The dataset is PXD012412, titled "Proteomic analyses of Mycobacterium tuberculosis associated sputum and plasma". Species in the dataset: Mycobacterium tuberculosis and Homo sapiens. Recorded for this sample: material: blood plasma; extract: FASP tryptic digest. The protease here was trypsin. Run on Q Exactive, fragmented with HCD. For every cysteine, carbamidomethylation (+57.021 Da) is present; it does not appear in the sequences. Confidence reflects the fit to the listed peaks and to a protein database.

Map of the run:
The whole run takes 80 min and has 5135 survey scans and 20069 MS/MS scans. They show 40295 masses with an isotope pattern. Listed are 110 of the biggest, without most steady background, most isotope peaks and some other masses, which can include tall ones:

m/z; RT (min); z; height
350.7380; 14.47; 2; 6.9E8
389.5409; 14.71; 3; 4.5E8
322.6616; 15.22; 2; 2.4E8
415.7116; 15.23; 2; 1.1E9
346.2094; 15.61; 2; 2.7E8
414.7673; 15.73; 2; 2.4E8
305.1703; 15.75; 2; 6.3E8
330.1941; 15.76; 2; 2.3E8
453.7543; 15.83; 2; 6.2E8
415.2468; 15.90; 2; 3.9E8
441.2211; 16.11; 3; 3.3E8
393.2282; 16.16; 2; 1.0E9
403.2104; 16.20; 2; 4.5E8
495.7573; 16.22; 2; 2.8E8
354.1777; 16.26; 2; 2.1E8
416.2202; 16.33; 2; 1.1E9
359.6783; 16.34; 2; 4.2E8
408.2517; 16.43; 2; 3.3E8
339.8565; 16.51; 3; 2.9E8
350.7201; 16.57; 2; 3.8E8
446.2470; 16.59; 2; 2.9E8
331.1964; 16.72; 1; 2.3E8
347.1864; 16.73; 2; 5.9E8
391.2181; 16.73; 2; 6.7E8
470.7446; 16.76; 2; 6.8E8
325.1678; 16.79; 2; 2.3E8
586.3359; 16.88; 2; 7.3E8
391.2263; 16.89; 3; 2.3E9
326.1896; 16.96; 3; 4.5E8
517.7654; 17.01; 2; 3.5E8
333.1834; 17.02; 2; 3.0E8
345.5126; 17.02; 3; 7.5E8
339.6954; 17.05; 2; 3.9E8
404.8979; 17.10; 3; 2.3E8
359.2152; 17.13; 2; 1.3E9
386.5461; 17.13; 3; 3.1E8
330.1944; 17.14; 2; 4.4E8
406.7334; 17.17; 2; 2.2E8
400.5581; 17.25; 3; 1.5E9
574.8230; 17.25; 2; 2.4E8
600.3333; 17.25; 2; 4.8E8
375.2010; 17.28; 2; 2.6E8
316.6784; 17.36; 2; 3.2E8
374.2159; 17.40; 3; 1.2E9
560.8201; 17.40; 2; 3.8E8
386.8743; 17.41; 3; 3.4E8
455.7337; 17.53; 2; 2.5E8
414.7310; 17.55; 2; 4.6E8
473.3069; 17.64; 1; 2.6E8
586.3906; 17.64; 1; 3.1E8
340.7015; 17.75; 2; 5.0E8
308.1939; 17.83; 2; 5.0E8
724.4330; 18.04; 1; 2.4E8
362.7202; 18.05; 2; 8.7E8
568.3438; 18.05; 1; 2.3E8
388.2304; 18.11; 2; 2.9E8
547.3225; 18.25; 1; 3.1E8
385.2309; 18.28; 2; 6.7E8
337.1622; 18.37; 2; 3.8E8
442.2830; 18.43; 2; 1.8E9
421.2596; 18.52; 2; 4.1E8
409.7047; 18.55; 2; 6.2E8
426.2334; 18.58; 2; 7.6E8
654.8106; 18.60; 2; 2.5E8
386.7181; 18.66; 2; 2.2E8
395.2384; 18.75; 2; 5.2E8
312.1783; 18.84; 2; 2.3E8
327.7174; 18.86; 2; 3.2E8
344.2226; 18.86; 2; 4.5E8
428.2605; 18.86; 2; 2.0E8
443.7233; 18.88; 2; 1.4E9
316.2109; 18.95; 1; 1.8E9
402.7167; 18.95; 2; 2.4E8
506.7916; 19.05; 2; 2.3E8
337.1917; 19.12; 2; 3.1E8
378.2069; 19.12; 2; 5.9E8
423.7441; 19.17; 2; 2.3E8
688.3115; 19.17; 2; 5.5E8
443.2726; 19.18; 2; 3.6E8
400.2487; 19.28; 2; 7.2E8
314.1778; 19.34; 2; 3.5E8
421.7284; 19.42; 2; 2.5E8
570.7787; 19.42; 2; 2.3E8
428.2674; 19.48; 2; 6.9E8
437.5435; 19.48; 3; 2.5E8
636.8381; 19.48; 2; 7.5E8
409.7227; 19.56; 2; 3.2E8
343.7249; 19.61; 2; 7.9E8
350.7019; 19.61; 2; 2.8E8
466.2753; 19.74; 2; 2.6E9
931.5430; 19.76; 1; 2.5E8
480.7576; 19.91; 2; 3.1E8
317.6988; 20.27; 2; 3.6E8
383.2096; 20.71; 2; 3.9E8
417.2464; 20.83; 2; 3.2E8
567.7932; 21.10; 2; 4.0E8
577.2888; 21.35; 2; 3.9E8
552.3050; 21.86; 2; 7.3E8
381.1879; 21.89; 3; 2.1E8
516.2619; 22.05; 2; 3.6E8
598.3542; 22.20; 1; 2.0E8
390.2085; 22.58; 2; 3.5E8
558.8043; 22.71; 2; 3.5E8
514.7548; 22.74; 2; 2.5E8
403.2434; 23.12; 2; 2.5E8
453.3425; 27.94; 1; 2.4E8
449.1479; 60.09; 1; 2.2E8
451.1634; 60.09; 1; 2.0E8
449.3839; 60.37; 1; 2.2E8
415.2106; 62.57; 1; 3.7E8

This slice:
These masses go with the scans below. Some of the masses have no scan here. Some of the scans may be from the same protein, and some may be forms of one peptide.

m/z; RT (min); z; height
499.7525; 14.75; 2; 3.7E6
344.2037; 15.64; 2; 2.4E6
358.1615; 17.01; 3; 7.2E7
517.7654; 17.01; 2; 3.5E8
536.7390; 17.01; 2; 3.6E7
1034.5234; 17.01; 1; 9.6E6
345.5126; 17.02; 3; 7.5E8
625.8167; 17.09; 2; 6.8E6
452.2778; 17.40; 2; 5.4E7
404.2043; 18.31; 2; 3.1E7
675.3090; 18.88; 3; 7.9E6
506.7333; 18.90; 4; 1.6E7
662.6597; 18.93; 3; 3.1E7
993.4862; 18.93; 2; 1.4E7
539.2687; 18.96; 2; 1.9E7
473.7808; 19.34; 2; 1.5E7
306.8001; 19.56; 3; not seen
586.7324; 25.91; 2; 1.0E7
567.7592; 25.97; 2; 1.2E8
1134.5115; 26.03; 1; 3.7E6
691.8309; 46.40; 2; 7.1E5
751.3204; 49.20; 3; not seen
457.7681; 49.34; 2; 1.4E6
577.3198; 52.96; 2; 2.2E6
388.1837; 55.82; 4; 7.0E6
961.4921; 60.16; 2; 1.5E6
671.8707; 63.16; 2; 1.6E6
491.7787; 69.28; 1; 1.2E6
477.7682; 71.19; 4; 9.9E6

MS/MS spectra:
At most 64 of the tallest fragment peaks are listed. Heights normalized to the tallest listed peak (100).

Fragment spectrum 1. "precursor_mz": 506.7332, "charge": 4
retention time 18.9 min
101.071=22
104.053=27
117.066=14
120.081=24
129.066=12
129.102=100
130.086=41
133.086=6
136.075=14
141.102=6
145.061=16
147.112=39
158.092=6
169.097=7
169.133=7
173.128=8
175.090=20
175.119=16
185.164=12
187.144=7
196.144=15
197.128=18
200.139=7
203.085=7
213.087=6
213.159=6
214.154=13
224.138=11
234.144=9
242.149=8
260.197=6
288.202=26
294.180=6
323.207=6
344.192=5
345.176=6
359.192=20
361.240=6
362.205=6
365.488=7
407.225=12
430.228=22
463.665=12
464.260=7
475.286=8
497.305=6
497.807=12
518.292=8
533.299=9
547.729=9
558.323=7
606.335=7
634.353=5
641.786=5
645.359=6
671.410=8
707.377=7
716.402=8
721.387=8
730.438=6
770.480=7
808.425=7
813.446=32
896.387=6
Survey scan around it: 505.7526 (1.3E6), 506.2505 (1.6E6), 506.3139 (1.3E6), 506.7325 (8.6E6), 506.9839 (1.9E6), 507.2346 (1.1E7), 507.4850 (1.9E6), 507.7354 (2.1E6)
Assignment: SGQSEDRQPVPGQQMTLK and a calcium ion in place of two protons (+37.947 Da), position not fixed by the fragments
Estimated probability: 40%
Protein: Complement C3 (C3, P01024), if the peptide is right
Annotation:
101.071: immonium Q
104.053: immonium M
117.066: a2
129.102: y1-H2O
130.086: y1-NH3
145.061: b2
147.112: y1
260.197: y2
361.240: y3
463.665: b8++

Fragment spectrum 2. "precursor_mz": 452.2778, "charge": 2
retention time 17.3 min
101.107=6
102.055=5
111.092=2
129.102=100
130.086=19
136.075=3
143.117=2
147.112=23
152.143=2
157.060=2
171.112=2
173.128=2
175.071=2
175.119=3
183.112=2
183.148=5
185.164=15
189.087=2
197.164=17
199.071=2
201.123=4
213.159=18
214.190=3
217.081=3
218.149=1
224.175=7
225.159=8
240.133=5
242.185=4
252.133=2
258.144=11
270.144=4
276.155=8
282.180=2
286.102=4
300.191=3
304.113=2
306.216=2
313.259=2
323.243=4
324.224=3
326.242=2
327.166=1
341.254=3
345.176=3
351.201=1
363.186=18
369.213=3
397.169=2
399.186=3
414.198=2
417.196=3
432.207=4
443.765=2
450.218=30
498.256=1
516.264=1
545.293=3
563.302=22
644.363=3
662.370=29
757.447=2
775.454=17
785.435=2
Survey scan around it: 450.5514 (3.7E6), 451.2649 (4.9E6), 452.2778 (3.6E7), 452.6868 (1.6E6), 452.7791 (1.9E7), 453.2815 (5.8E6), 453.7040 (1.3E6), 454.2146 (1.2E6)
Assignment: KLVLSSEK
Estimated probability: 99%
Protein: Complement C3 (C3, P01024) (or a close relative)
Annotation:
101.107: a1
102.055: immonium E
129.102: y1-H2O
130.086: y1-NH3
147.112: y1
157.060: internal SS-H2O
173.128: internal LS-CO
175.071: internal SS
183.112: internal LS-H2O
185.164: internal LV-CO
189.087: internal SE-CO
199.071: internal SE-H2O
201.123: internal LS
213.159: internal LV
214.190: a2
217.081: internal SE
224.175: b2-H2O
225.159: b2-NH3
242.185: b2
258.144: y2-H2O
276.155: y2
282.180: internal VLS-H2O
286.102: internal SSE-H2O
300.191: internal VLS
304.113: internal SSE
313.259: a3
323.243: b3-H2O
324.224: b3-NH3
326.242: internal LVL
341.254: b3
345.176: y3-H2O
363.186: y3
417.196: internal LSSE
432.207: y4-H2O
443.765: precursor-NH3++
450.218: y4
545.293: y5-H2O
563.302: y5
644.363: y6-H2O
662.370: y6
757.447: b7
775.454: y7

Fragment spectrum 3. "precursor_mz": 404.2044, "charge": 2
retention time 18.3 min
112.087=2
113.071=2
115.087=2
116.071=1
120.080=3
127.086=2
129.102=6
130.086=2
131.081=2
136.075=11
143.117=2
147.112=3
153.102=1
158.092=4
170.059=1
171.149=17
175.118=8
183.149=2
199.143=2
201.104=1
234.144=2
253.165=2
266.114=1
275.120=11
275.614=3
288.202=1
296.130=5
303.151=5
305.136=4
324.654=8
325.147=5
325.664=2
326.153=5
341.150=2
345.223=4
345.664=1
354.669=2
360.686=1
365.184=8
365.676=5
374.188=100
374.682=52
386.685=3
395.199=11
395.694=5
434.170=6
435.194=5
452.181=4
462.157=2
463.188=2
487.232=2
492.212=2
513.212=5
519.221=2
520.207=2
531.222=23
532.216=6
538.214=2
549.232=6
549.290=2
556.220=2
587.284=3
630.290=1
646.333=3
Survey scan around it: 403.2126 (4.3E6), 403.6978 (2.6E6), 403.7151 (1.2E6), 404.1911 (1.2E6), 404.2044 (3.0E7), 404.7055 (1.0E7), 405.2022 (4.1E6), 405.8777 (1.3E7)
Assignment: VVPEGIR plus a calcium ion in place of two protons (+37.947 Da), site not determined
Estimated probability: 50%
Protein: Complement C3 (C3, P01024), if the peptide is right
Annotation:
112.087: immonium R-NH3
158.092: y1-NH3
171.149: a2
175.118: y1
199.143: b2
288.202: y2
296.130: y5-H2O++
305.136: y5++
345.223: y3
345.664: y6-H2O++
354.669: y6++
395.199: precursor-H2O++
395.694: precursor-NH3++
463.188: b4
492.212: a5
520.207: b5

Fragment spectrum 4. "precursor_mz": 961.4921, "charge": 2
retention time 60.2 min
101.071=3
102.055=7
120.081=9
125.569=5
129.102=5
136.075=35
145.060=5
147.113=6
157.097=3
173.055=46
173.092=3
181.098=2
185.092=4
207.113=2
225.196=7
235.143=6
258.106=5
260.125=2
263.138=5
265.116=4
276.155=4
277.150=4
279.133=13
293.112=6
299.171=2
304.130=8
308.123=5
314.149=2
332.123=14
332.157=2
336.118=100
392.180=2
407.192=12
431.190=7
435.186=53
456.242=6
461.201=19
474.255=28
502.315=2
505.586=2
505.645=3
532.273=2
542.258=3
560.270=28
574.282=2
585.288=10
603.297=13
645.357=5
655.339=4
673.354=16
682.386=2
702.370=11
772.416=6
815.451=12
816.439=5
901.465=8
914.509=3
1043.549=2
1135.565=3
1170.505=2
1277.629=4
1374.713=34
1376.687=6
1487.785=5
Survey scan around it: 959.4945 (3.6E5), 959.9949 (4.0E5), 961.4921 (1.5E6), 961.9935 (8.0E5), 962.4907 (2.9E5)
Assignment: (+43.01)-EYVLPSFEVIVEPTEK
Estimated probability: 90%
Protein: Complement C3 (C3, P01024)
Annotation:
102.055: immonium E
120.081: immonium F
129.102: y1-H2O
136.075: immonium Y
145.060: a1
147.113: y1
157.097: internal PS-CO
173.055: b1
185.092: internal PS
235.143: internal YV-CO
263.138: internal YV
276.155: y2
308.123: a2
314.149: internal PSF-H2O
332.157: internal PSF
336.118: b2
407.192: a3
435.186: b3
456.242: y4-H2O
461.201: internal PSFE
474.255: y4
560.270: internal PSFEV
585.288: y5-H2O
603.297: y5
673.354: internal PSFEVI
702.370: y6
815.451: y7
914.509: y8
1043.549: y9
1374.713: y12
1487.785: y13

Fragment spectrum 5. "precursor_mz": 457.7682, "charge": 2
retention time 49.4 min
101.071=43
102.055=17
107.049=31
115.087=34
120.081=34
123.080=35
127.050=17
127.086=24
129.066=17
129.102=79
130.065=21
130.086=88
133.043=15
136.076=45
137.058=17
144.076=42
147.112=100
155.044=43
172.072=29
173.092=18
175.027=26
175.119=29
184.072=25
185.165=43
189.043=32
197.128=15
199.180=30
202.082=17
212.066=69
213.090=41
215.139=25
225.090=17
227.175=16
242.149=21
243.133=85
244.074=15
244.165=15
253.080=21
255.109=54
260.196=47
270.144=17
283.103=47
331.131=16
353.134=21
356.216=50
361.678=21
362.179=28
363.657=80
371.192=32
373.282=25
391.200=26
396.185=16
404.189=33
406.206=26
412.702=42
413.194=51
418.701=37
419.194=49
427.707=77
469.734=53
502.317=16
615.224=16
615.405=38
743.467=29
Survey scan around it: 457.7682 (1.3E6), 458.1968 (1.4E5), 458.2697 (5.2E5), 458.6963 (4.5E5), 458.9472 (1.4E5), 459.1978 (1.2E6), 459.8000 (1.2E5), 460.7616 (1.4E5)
Assignment: (+43.01)-QGALELIK
Estimated probability: 65%
Protein: Complement C3 (C3, P01024), if the peptide is right
Annotation:
101.071: immonium Q
102.055: immonium E
129.102: y1-H2O
130.086: y1-NH3
144.076: a1
147.112: y1
172.072: b1
212.066: b2-NH3
242.149: internal GAL
260.196: y2
283.103: b3-NH3
356.216: internal LEL
371.192: internal GALE
373.282: y3
396.185: b4-NH3
502.317: y4
615.405: y5
743.467: y7

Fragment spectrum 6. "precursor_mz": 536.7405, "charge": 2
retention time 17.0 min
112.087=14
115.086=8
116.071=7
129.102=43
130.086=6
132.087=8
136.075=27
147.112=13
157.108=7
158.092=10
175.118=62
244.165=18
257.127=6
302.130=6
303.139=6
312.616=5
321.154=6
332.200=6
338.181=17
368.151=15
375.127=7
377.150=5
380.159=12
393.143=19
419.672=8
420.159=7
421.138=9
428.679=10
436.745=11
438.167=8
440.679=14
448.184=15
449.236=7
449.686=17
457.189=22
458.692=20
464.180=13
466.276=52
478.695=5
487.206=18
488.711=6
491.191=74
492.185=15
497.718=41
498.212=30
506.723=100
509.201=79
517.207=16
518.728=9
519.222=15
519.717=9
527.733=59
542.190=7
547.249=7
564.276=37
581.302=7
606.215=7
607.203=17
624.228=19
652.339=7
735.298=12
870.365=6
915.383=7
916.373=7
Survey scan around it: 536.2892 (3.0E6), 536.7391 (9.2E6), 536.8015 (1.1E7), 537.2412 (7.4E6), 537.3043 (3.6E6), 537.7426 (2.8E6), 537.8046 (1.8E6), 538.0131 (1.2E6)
Assignment: VGPEADKYR plus a calcium ion in place of two protons (+37.947 Da), site not determined
Estimated probability: 90%
Protein: Fibrinogen gamma chain (FGG, P02679)
Annotation:
112.087: immonium R-NH3
129.102: a2
136.075: immonium Y
157.108: y1-H2O
158.092: y1-NH3
175.118: y1
321.154: y2-NH3
338.181: y2
368.151: b7++
393.143: a4
421.138: b4
440.679: b8-H2O++
449.686: b8++
458.692: y7++
466.276: y3
478.695: y8-NH3++
487.206: y8++
527.733: precursor-H2O++
564.276: y4-NH3
581.302: y4
607.203: b6
652.339: y5
735.298: b7
916.373: y7

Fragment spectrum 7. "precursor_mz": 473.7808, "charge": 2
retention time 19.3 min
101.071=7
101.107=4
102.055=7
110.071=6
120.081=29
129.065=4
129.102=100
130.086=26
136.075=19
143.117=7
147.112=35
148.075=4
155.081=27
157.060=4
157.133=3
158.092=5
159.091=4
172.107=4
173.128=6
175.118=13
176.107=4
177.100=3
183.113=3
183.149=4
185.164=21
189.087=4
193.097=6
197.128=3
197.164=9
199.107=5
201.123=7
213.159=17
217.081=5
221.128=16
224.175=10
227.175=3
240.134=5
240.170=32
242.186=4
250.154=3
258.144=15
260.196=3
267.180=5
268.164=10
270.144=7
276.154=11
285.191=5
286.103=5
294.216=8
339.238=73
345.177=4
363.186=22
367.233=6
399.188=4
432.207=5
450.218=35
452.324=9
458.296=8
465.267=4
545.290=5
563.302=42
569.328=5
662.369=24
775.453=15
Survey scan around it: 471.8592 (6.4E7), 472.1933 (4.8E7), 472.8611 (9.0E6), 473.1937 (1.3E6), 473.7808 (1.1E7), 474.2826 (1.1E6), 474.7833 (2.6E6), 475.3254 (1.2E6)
Compared with scan 2, the neutral mass is about 43.01 Da heavier. Recurring here: that scan's y1, y2, y3, y4, y5, y6 and y7. Moved by the same mass: that scan's b2 to 285.191.
Assignment: (+43.01)-KLVLSSEK
Estimated probability: 90%
Protein: Complement C3 (C3, P01024) (or a close relative)
Annotation:
101.107: immonium K
102.055: immonium E
129.102: y1-H2O
130.086: y1-NH3
147.112: y1
172.107: b1
240.170: b4-H2O++
258.144: y2-H2O
267.180: b2-H2O
268.164: b2-NH3
276.154: y2
285.191: b2
345.177: y3-H2O
363.186: y3
367.233: b3-NH3
432.207: y4-H2O
450.218: y4
465.267: precursor-NH3++
545.290: y5-H2O
563.302: y5
662.369: y6
775.453: y7

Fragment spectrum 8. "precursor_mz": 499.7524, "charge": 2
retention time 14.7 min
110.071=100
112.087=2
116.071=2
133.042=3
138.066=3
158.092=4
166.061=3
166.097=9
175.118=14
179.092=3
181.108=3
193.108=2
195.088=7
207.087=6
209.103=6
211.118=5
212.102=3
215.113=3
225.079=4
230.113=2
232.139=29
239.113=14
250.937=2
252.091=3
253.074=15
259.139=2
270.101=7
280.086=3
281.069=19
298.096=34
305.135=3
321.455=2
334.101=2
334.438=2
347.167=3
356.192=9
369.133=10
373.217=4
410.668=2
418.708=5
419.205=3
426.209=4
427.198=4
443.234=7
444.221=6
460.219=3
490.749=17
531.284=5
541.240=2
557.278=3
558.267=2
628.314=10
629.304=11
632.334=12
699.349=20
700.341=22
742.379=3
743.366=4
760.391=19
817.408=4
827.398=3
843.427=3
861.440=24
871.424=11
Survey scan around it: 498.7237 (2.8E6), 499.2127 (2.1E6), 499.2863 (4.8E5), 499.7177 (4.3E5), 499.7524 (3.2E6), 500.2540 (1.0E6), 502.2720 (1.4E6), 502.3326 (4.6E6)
Assignment: HTQTGTPTR
Estimated probability: 99%
Protein: Coagulation factor XI (F11, P03951)
Annotation:
110.071: immonium H
112.087: immonium R-NH3
158.092: y1-NH3
175.118: y1
211.118: a2
212.102: internal TQ-H2O
230.113: internal TQ
239.113: b2
259.139: y2-NH3
305.135: b6-NH3++
356.192: y3-NH3
373.217: y3
490.749: precursor-H2O++
531.284: y5
632.334: y6
742.379: y7-H2O
743.366: y7-NH3
760.391: y7
843.427: y8-H2O
861.440: y8
Further peaks fit a co-eluting peptide: CHAANPNGR, charge 2, m/z 498.72; its peaks: y2 232.139, b2 298.096, b3 369.133, y4 443.234, y5 557.278, y6 628.314, y7 699.349

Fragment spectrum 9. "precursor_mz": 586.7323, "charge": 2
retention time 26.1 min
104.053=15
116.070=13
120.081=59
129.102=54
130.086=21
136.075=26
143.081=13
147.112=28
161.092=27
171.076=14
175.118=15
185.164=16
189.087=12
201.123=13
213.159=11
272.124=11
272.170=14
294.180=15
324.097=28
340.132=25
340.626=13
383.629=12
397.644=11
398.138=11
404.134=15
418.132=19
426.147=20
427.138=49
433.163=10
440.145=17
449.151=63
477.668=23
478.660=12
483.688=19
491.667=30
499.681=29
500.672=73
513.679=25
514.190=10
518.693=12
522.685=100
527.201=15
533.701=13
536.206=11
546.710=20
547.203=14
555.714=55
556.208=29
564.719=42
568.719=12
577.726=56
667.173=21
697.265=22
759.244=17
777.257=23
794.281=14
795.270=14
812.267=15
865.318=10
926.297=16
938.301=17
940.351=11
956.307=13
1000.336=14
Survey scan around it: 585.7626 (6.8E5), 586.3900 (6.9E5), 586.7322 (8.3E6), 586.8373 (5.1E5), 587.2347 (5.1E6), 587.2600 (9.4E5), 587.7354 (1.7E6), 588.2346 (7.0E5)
Assignment: TSTADYAMFK plus a calcium ion in place of two protons (+37.947 Da), site not determined
Estimated probability: 40%
Protein: Fibrinogen gamma chain (FGG, P02679), if the peptide is right
Annotation:
104.053: immonium M
120.081: immonium F
129.102: y1-H2O
130.086: y1-NH3
136.075: immonium Y
147.112: y1
161.092: a2
171.076: b2-H2O
189.087: b2
272.124: b3-H2O
294.180: y2
397.644: y6-H2O++
398.138: y6-NH3++
433.163: y7-H2O++
483.688: y8-H2O++
527.201: y9-H2O++
536.206: y9++
577.726: precursor-H2O++
794.281: y6-H2O
795.270: y6-NH3
865.318: y7-H2O

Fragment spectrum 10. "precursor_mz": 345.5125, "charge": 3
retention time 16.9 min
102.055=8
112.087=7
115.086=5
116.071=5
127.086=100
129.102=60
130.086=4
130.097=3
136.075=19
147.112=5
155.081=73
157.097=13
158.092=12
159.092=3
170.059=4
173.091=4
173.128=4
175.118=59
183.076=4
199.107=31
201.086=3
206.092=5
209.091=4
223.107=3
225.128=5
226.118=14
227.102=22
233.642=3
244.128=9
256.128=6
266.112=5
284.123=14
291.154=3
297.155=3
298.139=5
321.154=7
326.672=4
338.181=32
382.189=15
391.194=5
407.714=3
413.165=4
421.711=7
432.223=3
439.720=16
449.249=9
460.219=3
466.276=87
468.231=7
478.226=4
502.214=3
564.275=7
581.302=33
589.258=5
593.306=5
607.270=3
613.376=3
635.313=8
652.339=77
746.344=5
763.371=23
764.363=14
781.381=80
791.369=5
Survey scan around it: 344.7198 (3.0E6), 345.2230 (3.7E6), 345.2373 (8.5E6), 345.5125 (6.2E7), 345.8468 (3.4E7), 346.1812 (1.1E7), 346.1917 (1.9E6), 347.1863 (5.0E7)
Compared with scan 6, this peptide measures about 37.95 Da lighter. Shared peaks include that scan's y1, y2, y3, y4 and y5. Moved by the same mass, divided by the ion's charge: that scan's y7++ to 439.720, y8++ to 468.231.
Assignment: VGPEADKYR
Estimated probability: 99%
Protein: Fibrinogen gamma chain (FGG, P02679)
Annotation:
102.055: immonium E
112.087: immonium R-NH3
127.086: internal GP-CO
129.102: a2
136.075: immonium Y
155.081: internal GP
157.097: b2
158.092: y1-NH3
173.091: internal EA-CO
175.118: y1
183.076: internal EA-H2O
199.107: internal PE-CO
201.086: internal EA
209.091: internal PE-H2O
225.128: y3-NH3++
227.102: internal PE
233.642: y3++
244.128: internal DK
266.112: internal GPE-H2O
284.123: internal GPE
291.154: y4++
298.139: internal PEA
321.154: y2-NH3
326.672: y5++
338.181: y2
382.189: y6-H2O++
391.194: y6++
413.165: internal PEAD
439.720: y7++
449.249: y3-NH3
466.276: y3
468.231: y8++
478.226: internal ADKY
564.275: y4-NH3
581.302: y4
635.313: y5-NH3
652.339: y5
763.371: y6-H2O
781.381: y6

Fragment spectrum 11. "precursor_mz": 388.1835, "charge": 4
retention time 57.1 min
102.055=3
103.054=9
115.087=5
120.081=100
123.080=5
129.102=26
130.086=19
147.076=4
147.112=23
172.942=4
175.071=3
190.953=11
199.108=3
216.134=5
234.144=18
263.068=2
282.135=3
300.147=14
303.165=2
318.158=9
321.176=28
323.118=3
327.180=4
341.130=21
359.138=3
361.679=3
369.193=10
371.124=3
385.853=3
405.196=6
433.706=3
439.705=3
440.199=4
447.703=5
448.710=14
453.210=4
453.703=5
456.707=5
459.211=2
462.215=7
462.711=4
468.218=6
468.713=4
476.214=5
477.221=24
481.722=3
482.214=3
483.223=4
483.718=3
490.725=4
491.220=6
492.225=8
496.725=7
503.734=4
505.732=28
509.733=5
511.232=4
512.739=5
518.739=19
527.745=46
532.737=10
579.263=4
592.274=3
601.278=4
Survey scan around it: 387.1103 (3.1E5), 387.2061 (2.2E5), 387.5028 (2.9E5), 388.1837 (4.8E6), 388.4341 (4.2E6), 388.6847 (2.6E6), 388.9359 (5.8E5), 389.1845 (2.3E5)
Assignment: SVTEQGAELSNEER as its M+1 isotope
Estimated probability: 40%
Competing matches: DDPSVINISDEMSK, 10%
Another sequence also explains some of the peaks.
Protein: 14-3-3 protein zeta/delta (YWHAZ, P63104), if the peptide is right
Annotation, taking the likeliest candidate:
102.055: immonium E

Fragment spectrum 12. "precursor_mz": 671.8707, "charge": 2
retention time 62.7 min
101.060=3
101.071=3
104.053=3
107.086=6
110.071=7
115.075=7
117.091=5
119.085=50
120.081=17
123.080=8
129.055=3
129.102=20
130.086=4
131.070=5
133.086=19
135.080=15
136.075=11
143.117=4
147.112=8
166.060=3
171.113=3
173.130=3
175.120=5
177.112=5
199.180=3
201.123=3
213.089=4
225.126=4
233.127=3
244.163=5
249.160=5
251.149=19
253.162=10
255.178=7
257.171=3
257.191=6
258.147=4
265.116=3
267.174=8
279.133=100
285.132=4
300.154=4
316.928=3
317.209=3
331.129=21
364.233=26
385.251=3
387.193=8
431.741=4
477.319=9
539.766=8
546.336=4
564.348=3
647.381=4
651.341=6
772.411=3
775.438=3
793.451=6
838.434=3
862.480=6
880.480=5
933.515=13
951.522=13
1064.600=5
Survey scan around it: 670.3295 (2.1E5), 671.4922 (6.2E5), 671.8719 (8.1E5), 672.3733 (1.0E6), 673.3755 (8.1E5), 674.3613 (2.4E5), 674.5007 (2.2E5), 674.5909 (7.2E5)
Assignment: IHLISTQSAIPY
Estimated probability: 99%
Protein: Fibrinogen gamma chain (FGG, P02679)
Annotation:
101.071: immonium Q
110.071: immonium H
136.075: immonium Y
173.130: internal IS-CO
201.123: internal IS
251.149: b2
279.133: y2
364.233: b3
431.741: b8-H2O++
477.319: b4
546.336: b5-H2O
564.348: b5
647.381: b6-H2O
775.438: b7-H2O
793.451: b7
862.480: b8-H2O
880.480: b8
933.515: b9-H2O
951.522: b9
1064.600: b10

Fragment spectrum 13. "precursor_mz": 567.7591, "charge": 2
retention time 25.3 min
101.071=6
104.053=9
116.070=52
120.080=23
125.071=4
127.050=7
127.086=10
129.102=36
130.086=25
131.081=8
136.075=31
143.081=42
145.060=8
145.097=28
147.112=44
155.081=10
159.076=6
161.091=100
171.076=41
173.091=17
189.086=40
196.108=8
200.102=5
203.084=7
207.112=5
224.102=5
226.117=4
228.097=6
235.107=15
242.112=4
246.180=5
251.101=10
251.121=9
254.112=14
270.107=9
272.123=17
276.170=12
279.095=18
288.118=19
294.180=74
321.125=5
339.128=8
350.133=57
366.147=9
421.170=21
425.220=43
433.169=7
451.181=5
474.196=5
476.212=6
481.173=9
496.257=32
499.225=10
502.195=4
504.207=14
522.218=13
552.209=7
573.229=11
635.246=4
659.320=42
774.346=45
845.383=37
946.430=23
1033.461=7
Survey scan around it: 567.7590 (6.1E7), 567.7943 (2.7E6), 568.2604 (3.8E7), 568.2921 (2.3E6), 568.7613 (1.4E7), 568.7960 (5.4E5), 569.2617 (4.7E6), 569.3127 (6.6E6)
Assignment: TSTADYAMFK
Estimated probability: 99%
Protein: Fibrinogen gamma chain (FGG, P02679)
Annotation:
104.053: immonium M
120.080: immonium F
129.102: y1-H2O
130.086: y1-NH3
136.075: immonium Y
145.097: internal TA-CO
147.112: y1
155.081: internal TA-H2O
161.091: a2
171.076: b2-H2O
173.091: internal TA
189.086: b2
203.084: internal AM
207.112: internal YA-CO
235.107: internal YA
251.101: internal DY-CO
270.107: internal TAD-H2O
272.123: b3-H2O
276.170: y2-H2O
279.095: internal DY
288.118: internal TAD
294.180: y2
350.133: internal ADY
366.147: internal YAM
421.170: internal ADYA
425.220: y3
451.181: internal TADY
481.173: internal DYAM
496.257: y4
659.320: y5
774.346: y6
845.383: y7
946.430: y8
1033.461: y9

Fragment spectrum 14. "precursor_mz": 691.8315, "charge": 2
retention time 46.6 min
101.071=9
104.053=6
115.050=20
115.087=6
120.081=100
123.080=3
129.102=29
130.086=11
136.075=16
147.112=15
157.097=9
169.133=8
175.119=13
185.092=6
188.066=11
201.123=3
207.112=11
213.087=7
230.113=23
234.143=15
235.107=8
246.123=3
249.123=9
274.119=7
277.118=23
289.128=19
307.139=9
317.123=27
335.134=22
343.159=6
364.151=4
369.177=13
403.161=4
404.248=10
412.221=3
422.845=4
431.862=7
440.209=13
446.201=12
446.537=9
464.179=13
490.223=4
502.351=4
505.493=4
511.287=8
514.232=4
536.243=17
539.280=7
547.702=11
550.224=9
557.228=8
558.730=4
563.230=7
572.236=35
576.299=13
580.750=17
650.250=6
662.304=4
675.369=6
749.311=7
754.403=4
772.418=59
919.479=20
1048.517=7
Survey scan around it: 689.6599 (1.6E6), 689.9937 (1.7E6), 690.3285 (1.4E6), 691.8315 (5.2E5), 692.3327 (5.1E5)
Assignment: (+43.01)-GSFEFPVGDAVSK
Estimated probability: 85%
Protein: Complement C4-B (C4B, P0C0L5) (or a close relative)
Annotation:
120.081: immonium F
129.102: y1-H2O
130.086: y1-NH3
147.112: y1
157.097: internal VG
188.066: b2
207.112: internal SF-CO
234.143: y2
235.107: internal SF
249.123: internal FE-CO
277.118: internal FE
307.139: a3
317.123: b3-H2O
335.134: b3
343.159: internal VGDA
364.151: internal SFE
369.177: internal PVGD
404.248: y4
464.179: b4
539.280: internal PVGDAV
576.299: y6
675.369: y7
754.403: y8-H2O
772.418: y8
919.479: y9
1048.517: y10

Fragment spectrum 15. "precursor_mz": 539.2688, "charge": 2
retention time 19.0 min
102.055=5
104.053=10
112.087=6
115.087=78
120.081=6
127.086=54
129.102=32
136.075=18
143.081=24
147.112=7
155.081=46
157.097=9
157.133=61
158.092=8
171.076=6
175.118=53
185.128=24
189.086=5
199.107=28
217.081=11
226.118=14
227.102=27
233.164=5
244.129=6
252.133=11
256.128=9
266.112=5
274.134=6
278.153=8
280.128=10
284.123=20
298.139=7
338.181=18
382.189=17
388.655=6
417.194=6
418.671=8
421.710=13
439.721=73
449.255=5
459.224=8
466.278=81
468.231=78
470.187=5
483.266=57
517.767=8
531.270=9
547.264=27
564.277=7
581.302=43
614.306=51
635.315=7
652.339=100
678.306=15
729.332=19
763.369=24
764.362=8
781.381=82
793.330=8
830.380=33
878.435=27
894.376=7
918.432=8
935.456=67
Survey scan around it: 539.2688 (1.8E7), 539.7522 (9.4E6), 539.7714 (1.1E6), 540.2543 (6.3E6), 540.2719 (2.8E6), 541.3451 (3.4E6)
Compared with scan 10, this peptide measures about 43.01 Da heavier. Shared peaks include that scan's y1, y2, y3, y4, y5, y6, y7++ and y8++.
Assignment: (+43.01)-VGPEADKYR
Estimated probability: 90%
Protein: Fibrinogen gamma chain (FGG, P02679)
Annotation:
102.055: immonium E
112.087: immonium R-NH3
115.087: a1
127.086: internal GP-CO
136.075: immonium Y
143.081: b1
155.081: internal GP
158.092: y1-NH3
175.118: y1
199.107: internal PE-CO
227.102: internal PE
244.129: internal DK
266.112: internal GPE-H2O
280.128: internal PEA-H2O
284.123: internal GPE
298.139: internal PEA
338.181: y2
382.189: y6-H2O++
439.721: y7++
459.224: y8-H2O++
466.278: y3
468.231: y8++
564.277: y4-NH3
581.302: y4
635.315: y5-NH3
652.339: y5
763.369: y6-H2O
764.362: y6-NH3
781.381: y6
878.435: y7
918.432: y8-NH3
935.456: y8

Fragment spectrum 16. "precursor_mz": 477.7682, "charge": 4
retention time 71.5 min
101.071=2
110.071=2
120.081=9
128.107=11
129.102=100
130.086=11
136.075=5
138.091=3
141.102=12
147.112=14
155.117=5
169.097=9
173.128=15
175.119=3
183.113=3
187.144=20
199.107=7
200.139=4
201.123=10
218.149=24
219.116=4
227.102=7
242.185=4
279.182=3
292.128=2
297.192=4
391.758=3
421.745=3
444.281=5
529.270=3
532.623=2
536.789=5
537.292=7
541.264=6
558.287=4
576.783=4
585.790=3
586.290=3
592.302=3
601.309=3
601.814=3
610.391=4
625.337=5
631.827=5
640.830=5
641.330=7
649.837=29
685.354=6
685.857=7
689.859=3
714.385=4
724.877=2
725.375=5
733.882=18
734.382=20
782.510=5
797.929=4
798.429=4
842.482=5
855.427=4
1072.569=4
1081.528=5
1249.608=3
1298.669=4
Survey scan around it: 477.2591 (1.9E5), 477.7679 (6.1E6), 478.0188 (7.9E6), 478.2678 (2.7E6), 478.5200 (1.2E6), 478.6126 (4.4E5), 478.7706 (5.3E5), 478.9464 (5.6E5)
Assignment: VTIKPAPETEKRPQDAK
Estimated probability: 99%
Protein: Complement C3 (C3, P01024)
Annotation:
101.071: immonium Q
129.102: y1-H2O
130.086: y1-NH3
147.112: y1
173.128: a2
183.113: b2-H2O
200.139: y2-H2O
201.123: b2
218.149: y2
297.192: internal KPA
421.745: y7++
536.789: y9++
537.292: y9++ M+1
541.264: y5-NH3
558.287: y5
592.302: y10-H2O++
601.309: y10++
601.814: y10++ M+1
610.391: b6
640.830: y11-H2O++
641.330: y11-H2O++ M+1
649.837: y11++
685.354: y12++
685.857: y12++ M+1
714.385: y6
724.877: y13-H2O++
733.882: y13++
734.382: y13++ M+1
797.929: y14++
798.429: y14++ M+1
842.482: y7
1072.569: y9
1298.669: y11

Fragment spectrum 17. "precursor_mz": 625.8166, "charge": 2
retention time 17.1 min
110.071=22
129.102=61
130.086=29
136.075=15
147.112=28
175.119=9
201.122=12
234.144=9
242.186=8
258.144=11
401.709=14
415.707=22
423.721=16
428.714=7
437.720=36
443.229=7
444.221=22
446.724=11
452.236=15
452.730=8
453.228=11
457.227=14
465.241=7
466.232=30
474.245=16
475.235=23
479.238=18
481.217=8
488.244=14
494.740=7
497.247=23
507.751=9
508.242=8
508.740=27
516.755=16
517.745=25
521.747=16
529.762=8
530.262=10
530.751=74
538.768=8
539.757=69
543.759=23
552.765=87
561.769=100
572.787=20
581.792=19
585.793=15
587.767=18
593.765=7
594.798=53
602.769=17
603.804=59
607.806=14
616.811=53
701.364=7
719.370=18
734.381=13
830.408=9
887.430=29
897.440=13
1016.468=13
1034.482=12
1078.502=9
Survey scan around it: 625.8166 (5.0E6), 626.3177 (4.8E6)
Assignment: unidentified

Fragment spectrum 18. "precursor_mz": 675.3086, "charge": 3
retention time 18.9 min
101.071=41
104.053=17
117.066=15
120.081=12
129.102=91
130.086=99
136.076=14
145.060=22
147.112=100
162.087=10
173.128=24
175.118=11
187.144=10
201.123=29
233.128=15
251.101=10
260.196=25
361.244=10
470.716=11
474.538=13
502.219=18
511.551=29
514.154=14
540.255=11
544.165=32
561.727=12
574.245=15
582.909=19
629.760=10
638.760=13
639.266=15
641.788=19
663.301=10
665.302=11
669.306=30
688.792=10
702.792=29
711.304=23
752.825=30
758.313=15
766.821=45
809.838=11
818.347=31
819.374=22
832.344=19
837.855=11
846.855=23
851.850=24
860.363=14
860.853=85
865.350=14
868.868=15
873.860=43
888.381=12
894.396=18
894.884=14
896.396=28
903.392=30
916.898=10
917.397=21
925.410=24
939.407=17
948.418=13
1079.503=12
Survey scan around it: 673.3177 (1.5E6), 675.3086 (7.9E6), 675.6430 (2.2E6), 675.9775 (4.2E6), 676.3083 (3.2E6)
Assignment: SGQSEDRQPVPGQQMTLK and a calcium ion in place of two protons (+37.947 Da), position not fixed by the fragments
Estimated probability: 40%
Protein: Complement C3 (C3, P01024), if the peptide is right
Annotation:
101.071: immonium Q
104.053: immonium M
117.066: a2
129.102: y1-H2O
130.086: y1-NH3
145.060: b2
147.112: y1
260.196: y2
361.244: y3
561.727: b10++
629.760: b12-H2O++
638.760: b12++
639.266: b12++ M+1
669.306: precursor-H2O+++
702.792: b13++
758.313: b14-NH3++
766.821: b14++
832.344: b15++
873.860: b16-H2O++
939.407: b17++

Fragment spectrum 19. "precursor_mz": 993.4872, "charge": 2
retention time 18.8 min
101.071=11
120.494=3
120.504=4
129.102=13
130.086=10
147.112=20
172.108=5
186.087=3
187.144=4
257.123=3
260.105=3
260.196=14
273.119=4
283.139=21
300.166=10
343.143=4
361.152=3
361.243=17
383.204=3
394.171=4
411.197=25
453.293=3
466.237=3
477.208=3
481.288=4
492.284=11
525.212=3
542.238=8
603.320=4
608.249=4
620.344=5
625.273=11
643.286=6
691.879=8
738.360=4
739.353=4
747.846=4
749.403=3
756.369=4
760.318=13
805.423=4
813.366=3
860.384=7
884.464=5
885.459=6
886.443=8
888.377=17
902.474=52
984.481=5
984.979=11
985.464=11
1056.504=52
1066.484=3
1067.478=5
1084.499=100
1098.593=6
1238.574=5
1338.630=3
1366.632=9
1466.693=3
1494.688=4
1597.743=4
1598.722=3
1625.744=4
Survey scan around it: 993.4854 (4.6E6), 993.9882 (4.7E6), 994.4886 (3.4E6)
Assignment: SGQSEDRQPVPGQQMTLK
Estimated probability: 99%
Protein: Complement C3 (C3, P01024)
Annotation:
101.071: immonium Q
129.102: y1-H2O
130.086: y1-NH3
147.112: y1
186.087: internal GQ
257.123: internal QQ
260.105: internal QM
260.196: y2
273.119: b3
283.139: internal PGQ
343.143: internal QMT-H2O
361.152: internal QMT
361.243: y3
411.197: internal PGQQ
481.288: internal RQPV
492.284: y4
542.238: internal PGQQM
603.320: y5-NH3
620.344: y5
643.286: internal PGQQMT
691.879: y12++
747.846: b14++
760.318: b7
805.423: y7
813.366: b15++
860.384: a8
884.464: y8-H2O
888.377: b8
902.474: y8
984.481: precursor-H2O++
984.979: precursor-NH3++
1056.504: a10
1066.484: b10-H2O
1067.478: b10-NH3
1084.499: b10
1098.593: y10
1238.574: b12
1338.630: a13
1366.632: b13
1466.693: a14
1494.688: b14

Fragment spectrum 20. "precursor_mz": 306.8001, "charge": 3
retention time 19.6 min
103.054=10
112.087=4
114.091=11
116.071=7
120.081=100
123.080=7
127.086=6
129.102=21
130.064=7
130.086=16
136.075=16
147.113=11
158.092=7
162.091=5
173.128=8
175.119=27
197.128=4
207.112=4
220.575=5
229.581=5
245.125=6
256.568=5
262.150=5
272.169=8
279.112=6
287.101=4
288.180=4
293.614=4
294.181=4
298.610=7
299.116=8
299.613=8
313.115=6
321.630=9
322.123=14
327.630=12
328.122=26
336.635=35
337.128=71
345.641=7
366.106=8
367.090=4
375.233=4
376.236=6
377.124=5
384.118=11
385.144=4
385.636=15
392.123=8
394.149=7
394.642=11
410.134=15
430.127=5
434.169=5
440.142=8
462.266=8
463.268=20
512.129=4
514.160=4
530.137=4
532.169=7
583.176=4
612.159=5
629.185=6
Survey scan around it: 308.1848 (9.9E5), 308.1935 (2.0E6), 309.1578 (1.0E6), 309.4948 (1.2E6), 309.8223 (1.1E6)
Assignment: LDGSVDFK with a calcium ion in place of two protons (+37.947 Da) (unlocalised)
Estimated probability: 30%
Protein: Fibrinogen gamma chain (FGG, P02679), if the peptide is right
Annotation:
120.081: immonium F
129.102: y1-H2O
130.086: y1-NH3
147.113: y1
294.181: y2
336.635: y6-H2O++
337.128: y6-NH3++
345.641: y6++
394.149: y7-H2O++
394.642: y7-NH3++
430.127: y3-NH3

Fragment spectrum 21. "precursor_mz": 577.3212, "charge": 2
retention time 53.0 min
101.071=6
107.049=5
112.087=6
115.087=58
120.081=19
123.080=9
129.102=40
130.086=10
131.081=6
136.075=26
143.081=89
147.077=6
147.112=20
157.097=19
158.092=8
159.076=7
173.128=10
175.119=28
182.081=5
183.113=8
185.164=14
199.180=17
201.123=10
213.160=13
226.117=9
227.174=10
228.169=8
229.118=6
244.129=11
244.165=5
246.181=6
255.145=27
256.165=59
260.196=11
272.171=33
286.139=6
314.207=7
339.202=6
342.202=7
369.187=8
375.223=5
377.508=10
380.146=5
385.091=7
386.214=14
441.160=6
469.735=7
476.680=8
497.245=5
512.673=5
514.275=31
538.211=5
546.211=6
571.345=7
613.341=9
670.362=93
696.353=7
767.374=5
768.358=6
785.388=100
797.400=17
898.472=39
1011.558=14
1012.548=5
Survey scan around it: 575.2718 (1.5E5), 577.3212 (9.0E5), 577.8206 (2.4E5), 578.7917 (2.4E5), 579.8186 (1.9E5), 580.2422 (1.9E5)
Assignment: (+43.01)-VLLDGVQNPR
Estimated probability: 90%
Protein: Complement C3 (C3, P01024)
Annotation:
101.071: immonium Q
112.087: immonium R-NH3
115.087: a1
129.102: internal GV-CO
143.081: b1
157.097: internal GV
158.092: y1-NH3
175.119: y1
199.180: internal LL-CO
201.123: internal LD-CO
227.174: internal LL
228.169: a2
229.118: internal LD
255.145: y2-NH3
256.165: b2
272.171: y2
286.139: internal LDG
342.202: internal LLD
369.187: y3-NH3
386.214: y3
497.245: y4-NH3
514.275: y4
613.341: y5
670.362: y6
767.374: y7-H2O
768.358: y7-NH3
785.388: y7
898.472: y8
1011.558: y9

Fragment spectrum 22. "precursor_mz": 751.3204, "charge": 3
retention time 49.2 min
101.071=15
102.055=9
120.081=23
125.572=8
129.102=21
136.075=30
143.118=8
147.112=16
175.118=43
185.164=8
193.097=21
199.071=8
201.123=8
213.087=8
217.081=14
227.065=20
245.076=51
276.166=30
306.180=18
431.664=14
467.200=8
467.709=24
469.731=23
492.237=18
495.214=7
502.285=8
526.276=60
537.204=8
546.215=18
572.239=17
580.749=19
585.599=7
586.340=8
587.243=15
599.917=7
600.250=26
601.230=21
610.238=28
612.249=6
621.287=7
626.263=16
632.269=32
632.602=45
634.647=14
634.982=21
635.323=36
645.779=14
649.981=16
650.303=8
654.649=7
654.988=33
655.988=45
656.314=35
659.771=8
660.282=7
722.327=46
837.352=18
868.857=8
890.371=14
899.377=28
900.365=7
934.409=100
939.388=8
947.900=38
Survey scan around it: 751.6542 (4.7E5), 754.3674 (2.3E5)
Assignment: EDIPPADLSDQVPDTESETR and a calcium ion in place of two protons (+37.947 Da), position not fixed by the fragments
Estimated probability: 90%
Protein: Complement C3 (C3, P01024)
Annotation:
101.071: immonium Q
102.055: a1
175.118: y1
217.081: a2
227.065: b2-H2O
245.076: b2
276.166: y2
467.709: y8++
492.237: y4
621.287: y5
632.269: y17+++
632.602: y17+++ M+1
722.327: y6
837.352: y7
890.371: y16-H2O++
899.377: y16++
934.409: y8
939.388: y17-NH3++
947.900: y17++

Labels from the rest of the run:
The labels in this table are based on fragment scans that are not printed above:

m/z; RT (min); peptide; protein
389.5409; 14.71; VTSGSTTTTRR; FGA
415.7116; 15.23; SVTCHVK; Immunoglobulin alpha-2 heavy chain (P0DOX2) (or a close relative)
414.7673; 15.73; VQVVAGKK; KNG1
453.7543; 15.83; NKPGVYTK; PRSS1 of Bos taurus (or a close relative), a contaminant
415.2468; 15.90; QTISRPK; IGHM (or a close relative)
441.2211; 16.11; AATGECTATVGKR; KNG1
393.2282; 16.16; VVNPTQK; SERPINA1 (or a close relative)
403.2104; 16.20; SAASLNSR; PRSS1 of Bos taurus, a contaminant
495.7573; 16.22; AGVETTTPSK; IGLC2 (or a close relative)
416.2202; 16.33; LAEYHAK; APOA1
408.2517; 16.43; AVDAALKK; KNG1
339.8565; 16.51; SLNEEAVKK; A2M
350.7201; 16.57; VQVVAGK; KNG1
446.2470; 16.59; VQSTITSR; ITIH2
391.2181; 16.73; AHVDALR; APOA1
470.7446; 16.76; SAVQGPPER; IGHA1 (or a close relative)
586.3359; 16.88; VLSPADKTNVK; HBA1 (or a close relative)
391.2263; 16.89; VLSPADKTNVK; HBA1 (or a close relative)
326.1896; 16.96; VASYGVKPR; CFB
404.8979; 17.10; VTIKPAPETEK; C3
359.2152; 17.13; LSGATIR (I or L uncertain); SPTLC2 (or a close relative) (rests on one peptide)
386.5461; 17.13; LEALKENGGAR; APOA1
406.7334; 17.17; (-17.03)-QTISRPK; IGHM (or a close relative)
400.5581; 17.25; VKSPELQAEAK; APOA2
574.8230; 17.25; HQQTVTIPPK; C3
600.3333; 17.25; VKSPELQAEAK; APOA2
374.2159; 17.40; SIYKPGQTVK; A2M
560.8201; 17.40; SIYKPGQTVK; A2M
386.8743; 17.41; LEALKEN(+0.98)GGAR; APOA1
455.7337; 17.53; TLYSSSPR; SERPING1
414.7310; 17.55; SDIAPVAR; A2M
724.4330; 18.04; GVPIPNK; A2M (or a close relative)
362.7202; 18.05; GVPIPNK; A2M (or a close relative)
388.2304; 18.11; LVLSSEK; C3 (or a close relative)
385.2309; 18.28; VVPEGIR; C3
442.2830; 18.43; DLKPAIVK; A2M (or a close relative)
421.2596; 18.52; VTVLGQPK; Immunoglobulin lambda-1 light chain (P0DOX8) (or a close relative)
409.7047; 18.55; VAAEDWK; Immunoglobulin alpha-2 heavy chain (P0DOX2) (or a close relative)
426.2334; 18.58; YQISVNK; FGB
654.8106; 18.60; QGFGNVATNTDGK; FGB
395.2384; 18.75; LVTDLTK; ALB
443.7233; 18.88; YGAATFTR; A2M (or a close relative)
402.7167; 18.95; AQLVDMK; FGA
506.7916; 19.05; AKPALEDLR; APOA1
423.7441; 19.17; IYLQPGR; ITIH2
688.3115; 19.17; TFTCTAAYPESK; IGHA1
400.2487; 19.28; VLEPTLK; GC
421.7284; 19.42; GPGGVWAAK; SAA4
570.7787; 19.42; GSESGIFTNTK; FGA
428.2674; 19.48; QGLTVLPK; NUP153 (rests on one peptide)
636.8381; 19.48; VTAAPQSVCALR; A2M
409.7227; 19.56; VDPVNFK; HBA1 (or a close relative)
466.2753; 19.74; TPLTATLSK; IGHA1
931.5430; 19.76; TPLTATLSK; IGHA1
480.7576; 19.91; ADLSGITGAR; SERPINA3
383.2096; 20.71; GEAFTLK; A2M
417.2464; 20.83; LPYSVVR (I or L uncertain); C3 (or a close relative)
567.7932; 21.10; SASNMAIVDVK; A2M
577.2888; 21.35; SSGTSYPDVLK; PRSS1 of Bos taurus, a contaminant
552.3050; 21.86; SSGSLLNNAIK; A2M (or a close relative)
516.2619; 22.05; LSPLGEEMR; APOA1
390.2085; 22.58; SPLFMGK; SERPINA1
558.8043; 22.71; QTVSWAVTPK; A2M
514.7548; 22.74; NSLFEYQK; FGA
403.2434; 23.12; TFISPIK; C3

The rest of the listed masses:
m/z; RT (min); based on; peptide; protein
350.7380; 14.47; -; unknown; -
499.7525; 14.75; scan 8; HTQTGTPTR; F11
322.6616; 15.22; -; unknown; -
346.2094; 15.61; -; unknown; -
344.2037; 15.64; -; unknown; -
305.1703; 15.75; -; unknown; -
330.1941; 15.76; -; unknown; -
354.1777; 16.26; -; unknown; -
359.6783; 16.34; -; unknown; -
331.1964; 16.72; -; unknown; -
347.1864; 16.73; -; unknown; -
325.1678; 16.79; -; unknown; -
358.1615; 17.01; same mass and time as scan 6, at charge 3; VGPEADKYR, carrying a calcium ion in place of two protons (+37.947 Da) at an undetermined site; FGG
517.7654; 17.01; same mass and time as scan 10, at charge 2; VGPEADKYR; FGG
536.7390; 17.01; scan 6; VGPEADKYR with a calcium ion in place of two protons (+37.947 Da) (unlocalised); FGG
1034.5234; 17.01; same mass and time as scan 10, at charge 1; VGPEADKYR; FGG
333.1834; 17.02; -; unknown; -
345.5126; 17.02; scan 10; VGPEADKYR; FGG
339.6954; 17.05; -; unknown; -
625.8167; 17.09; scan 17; unknown; -
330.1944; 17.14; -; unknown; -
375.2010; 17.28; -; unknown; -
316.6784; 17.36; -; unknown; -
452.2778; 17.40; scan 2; KLVLSSEK; C3 (or a close relative)
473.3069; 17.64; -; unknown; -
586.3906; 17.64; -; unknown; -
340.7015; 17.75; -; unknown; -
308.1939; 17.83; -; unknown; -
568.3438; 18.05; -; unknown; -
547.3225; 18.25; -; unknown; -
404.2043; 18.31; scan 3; VVPEGIR plus a calcium ion in place of two protons (+37.947 Da), site not determined (uncertain); C3, if the peptide is right
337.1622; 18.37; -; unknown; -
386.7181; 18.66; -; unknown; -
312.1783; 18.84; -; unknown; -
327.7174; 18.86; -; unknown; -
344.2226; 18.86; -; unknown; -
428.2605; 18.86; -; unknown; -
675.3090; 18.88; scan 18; SGQSEDRQPVPGQQMTLK and a calcium ion in place of two protons (+37.947 Da), position not fixed by the fragments (only a guess); C3, if the peptide is right
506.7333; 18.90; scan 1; SGQSEDRQPVPGQQMTLK with a calcium ion in place of two protons (+37.947 Da); the site is not settled (only a guess); C3, if the peptide is right
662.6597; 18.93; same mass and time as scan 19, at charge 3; SGQSEDRQPVPGQQMTLK; C3
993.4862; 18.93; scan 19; SGQSEDRQPVPGQQMTLK; C3
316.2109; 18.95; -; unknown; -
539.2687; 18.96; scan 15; (+43.01)-VGPEADKYR; FGG
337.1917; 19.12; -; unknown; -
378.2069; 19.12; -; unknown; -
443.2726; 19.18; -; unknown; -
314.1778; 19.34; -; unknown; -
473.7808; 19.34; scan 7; (+43.01)-KLVLSSEK; C3 (or a close relative)
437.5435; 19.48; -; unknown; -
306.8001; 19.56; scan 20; LDGSVDFK plus a calcium ion in place of two protons (+37.947 Da), site not determined (only a guess); FGG, if the peptide is right
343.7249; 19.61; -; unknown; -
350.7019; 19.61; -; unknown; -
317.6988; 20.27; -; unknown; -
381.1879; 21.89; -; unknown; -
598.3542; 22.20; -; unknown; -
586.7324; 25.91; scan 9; TSTADYAMFK and a calcium ion in place of two protons (+37.947 Da), position not fixed by the fragments (only a guess); FGG, if the peptide is right
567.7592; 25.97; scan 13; TSTADYAMFK; FGG
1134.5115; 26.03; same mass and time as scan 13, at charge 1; TSTADYAMFK; FGG
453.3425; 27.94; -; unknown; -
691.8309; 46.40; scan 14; (+43.01)-GSFEFPVGDAVSK; C4B (or a close relative)
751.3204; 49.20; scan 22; EDIPPADLSDQVPDTESETR plus a calcium ion in place of two protons (+37.947 Da), site not determined; C3
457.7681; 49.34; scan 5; (+43.01)-QGALELIK (uncertain); C3, if the peptide is right
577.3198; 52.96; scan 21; (+43.01)-VLLDGVQNPR; C3
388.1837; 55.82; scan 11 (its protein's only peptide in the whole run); SVTEQGAELSNEER as its M+1 isotope (only a guess); YWHAZ, if the peptide is right (rests on one peptide)
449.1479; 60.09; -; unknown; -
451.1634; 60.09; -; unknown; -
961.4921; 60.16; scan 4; (+43.01)-EYVLPSFEVIVEPTEK; C3
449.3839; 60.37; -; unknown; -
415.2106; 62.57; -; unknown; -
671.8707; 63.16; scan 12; IHLISTQSAIPY; FGG
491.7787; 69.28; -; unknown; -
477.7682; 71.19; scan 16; VTIKPAPETEKRPQDAK; C3

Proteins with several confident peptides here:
- Scans 2, 4, 7, 16, 19, 21 and 22: 6 peptides of Complement C3 (C3, P01024). These scans cover residues 66-73, 226-241, 306-315, 567-584, 960-979 and 1365-1381 of its 1663 residues. 1 of the peptides could also come from a close relative. Scans 1, 3, 5 and 18 may belong here too.
- Scans 6, 10, 12, 13 and 15: 3 peptides of Fibrinogen gamma chain (FGG, P02679). These scans cover residues 259-270 and 283-301 of its 453 residues. Scans 9 and 20 may belong here too.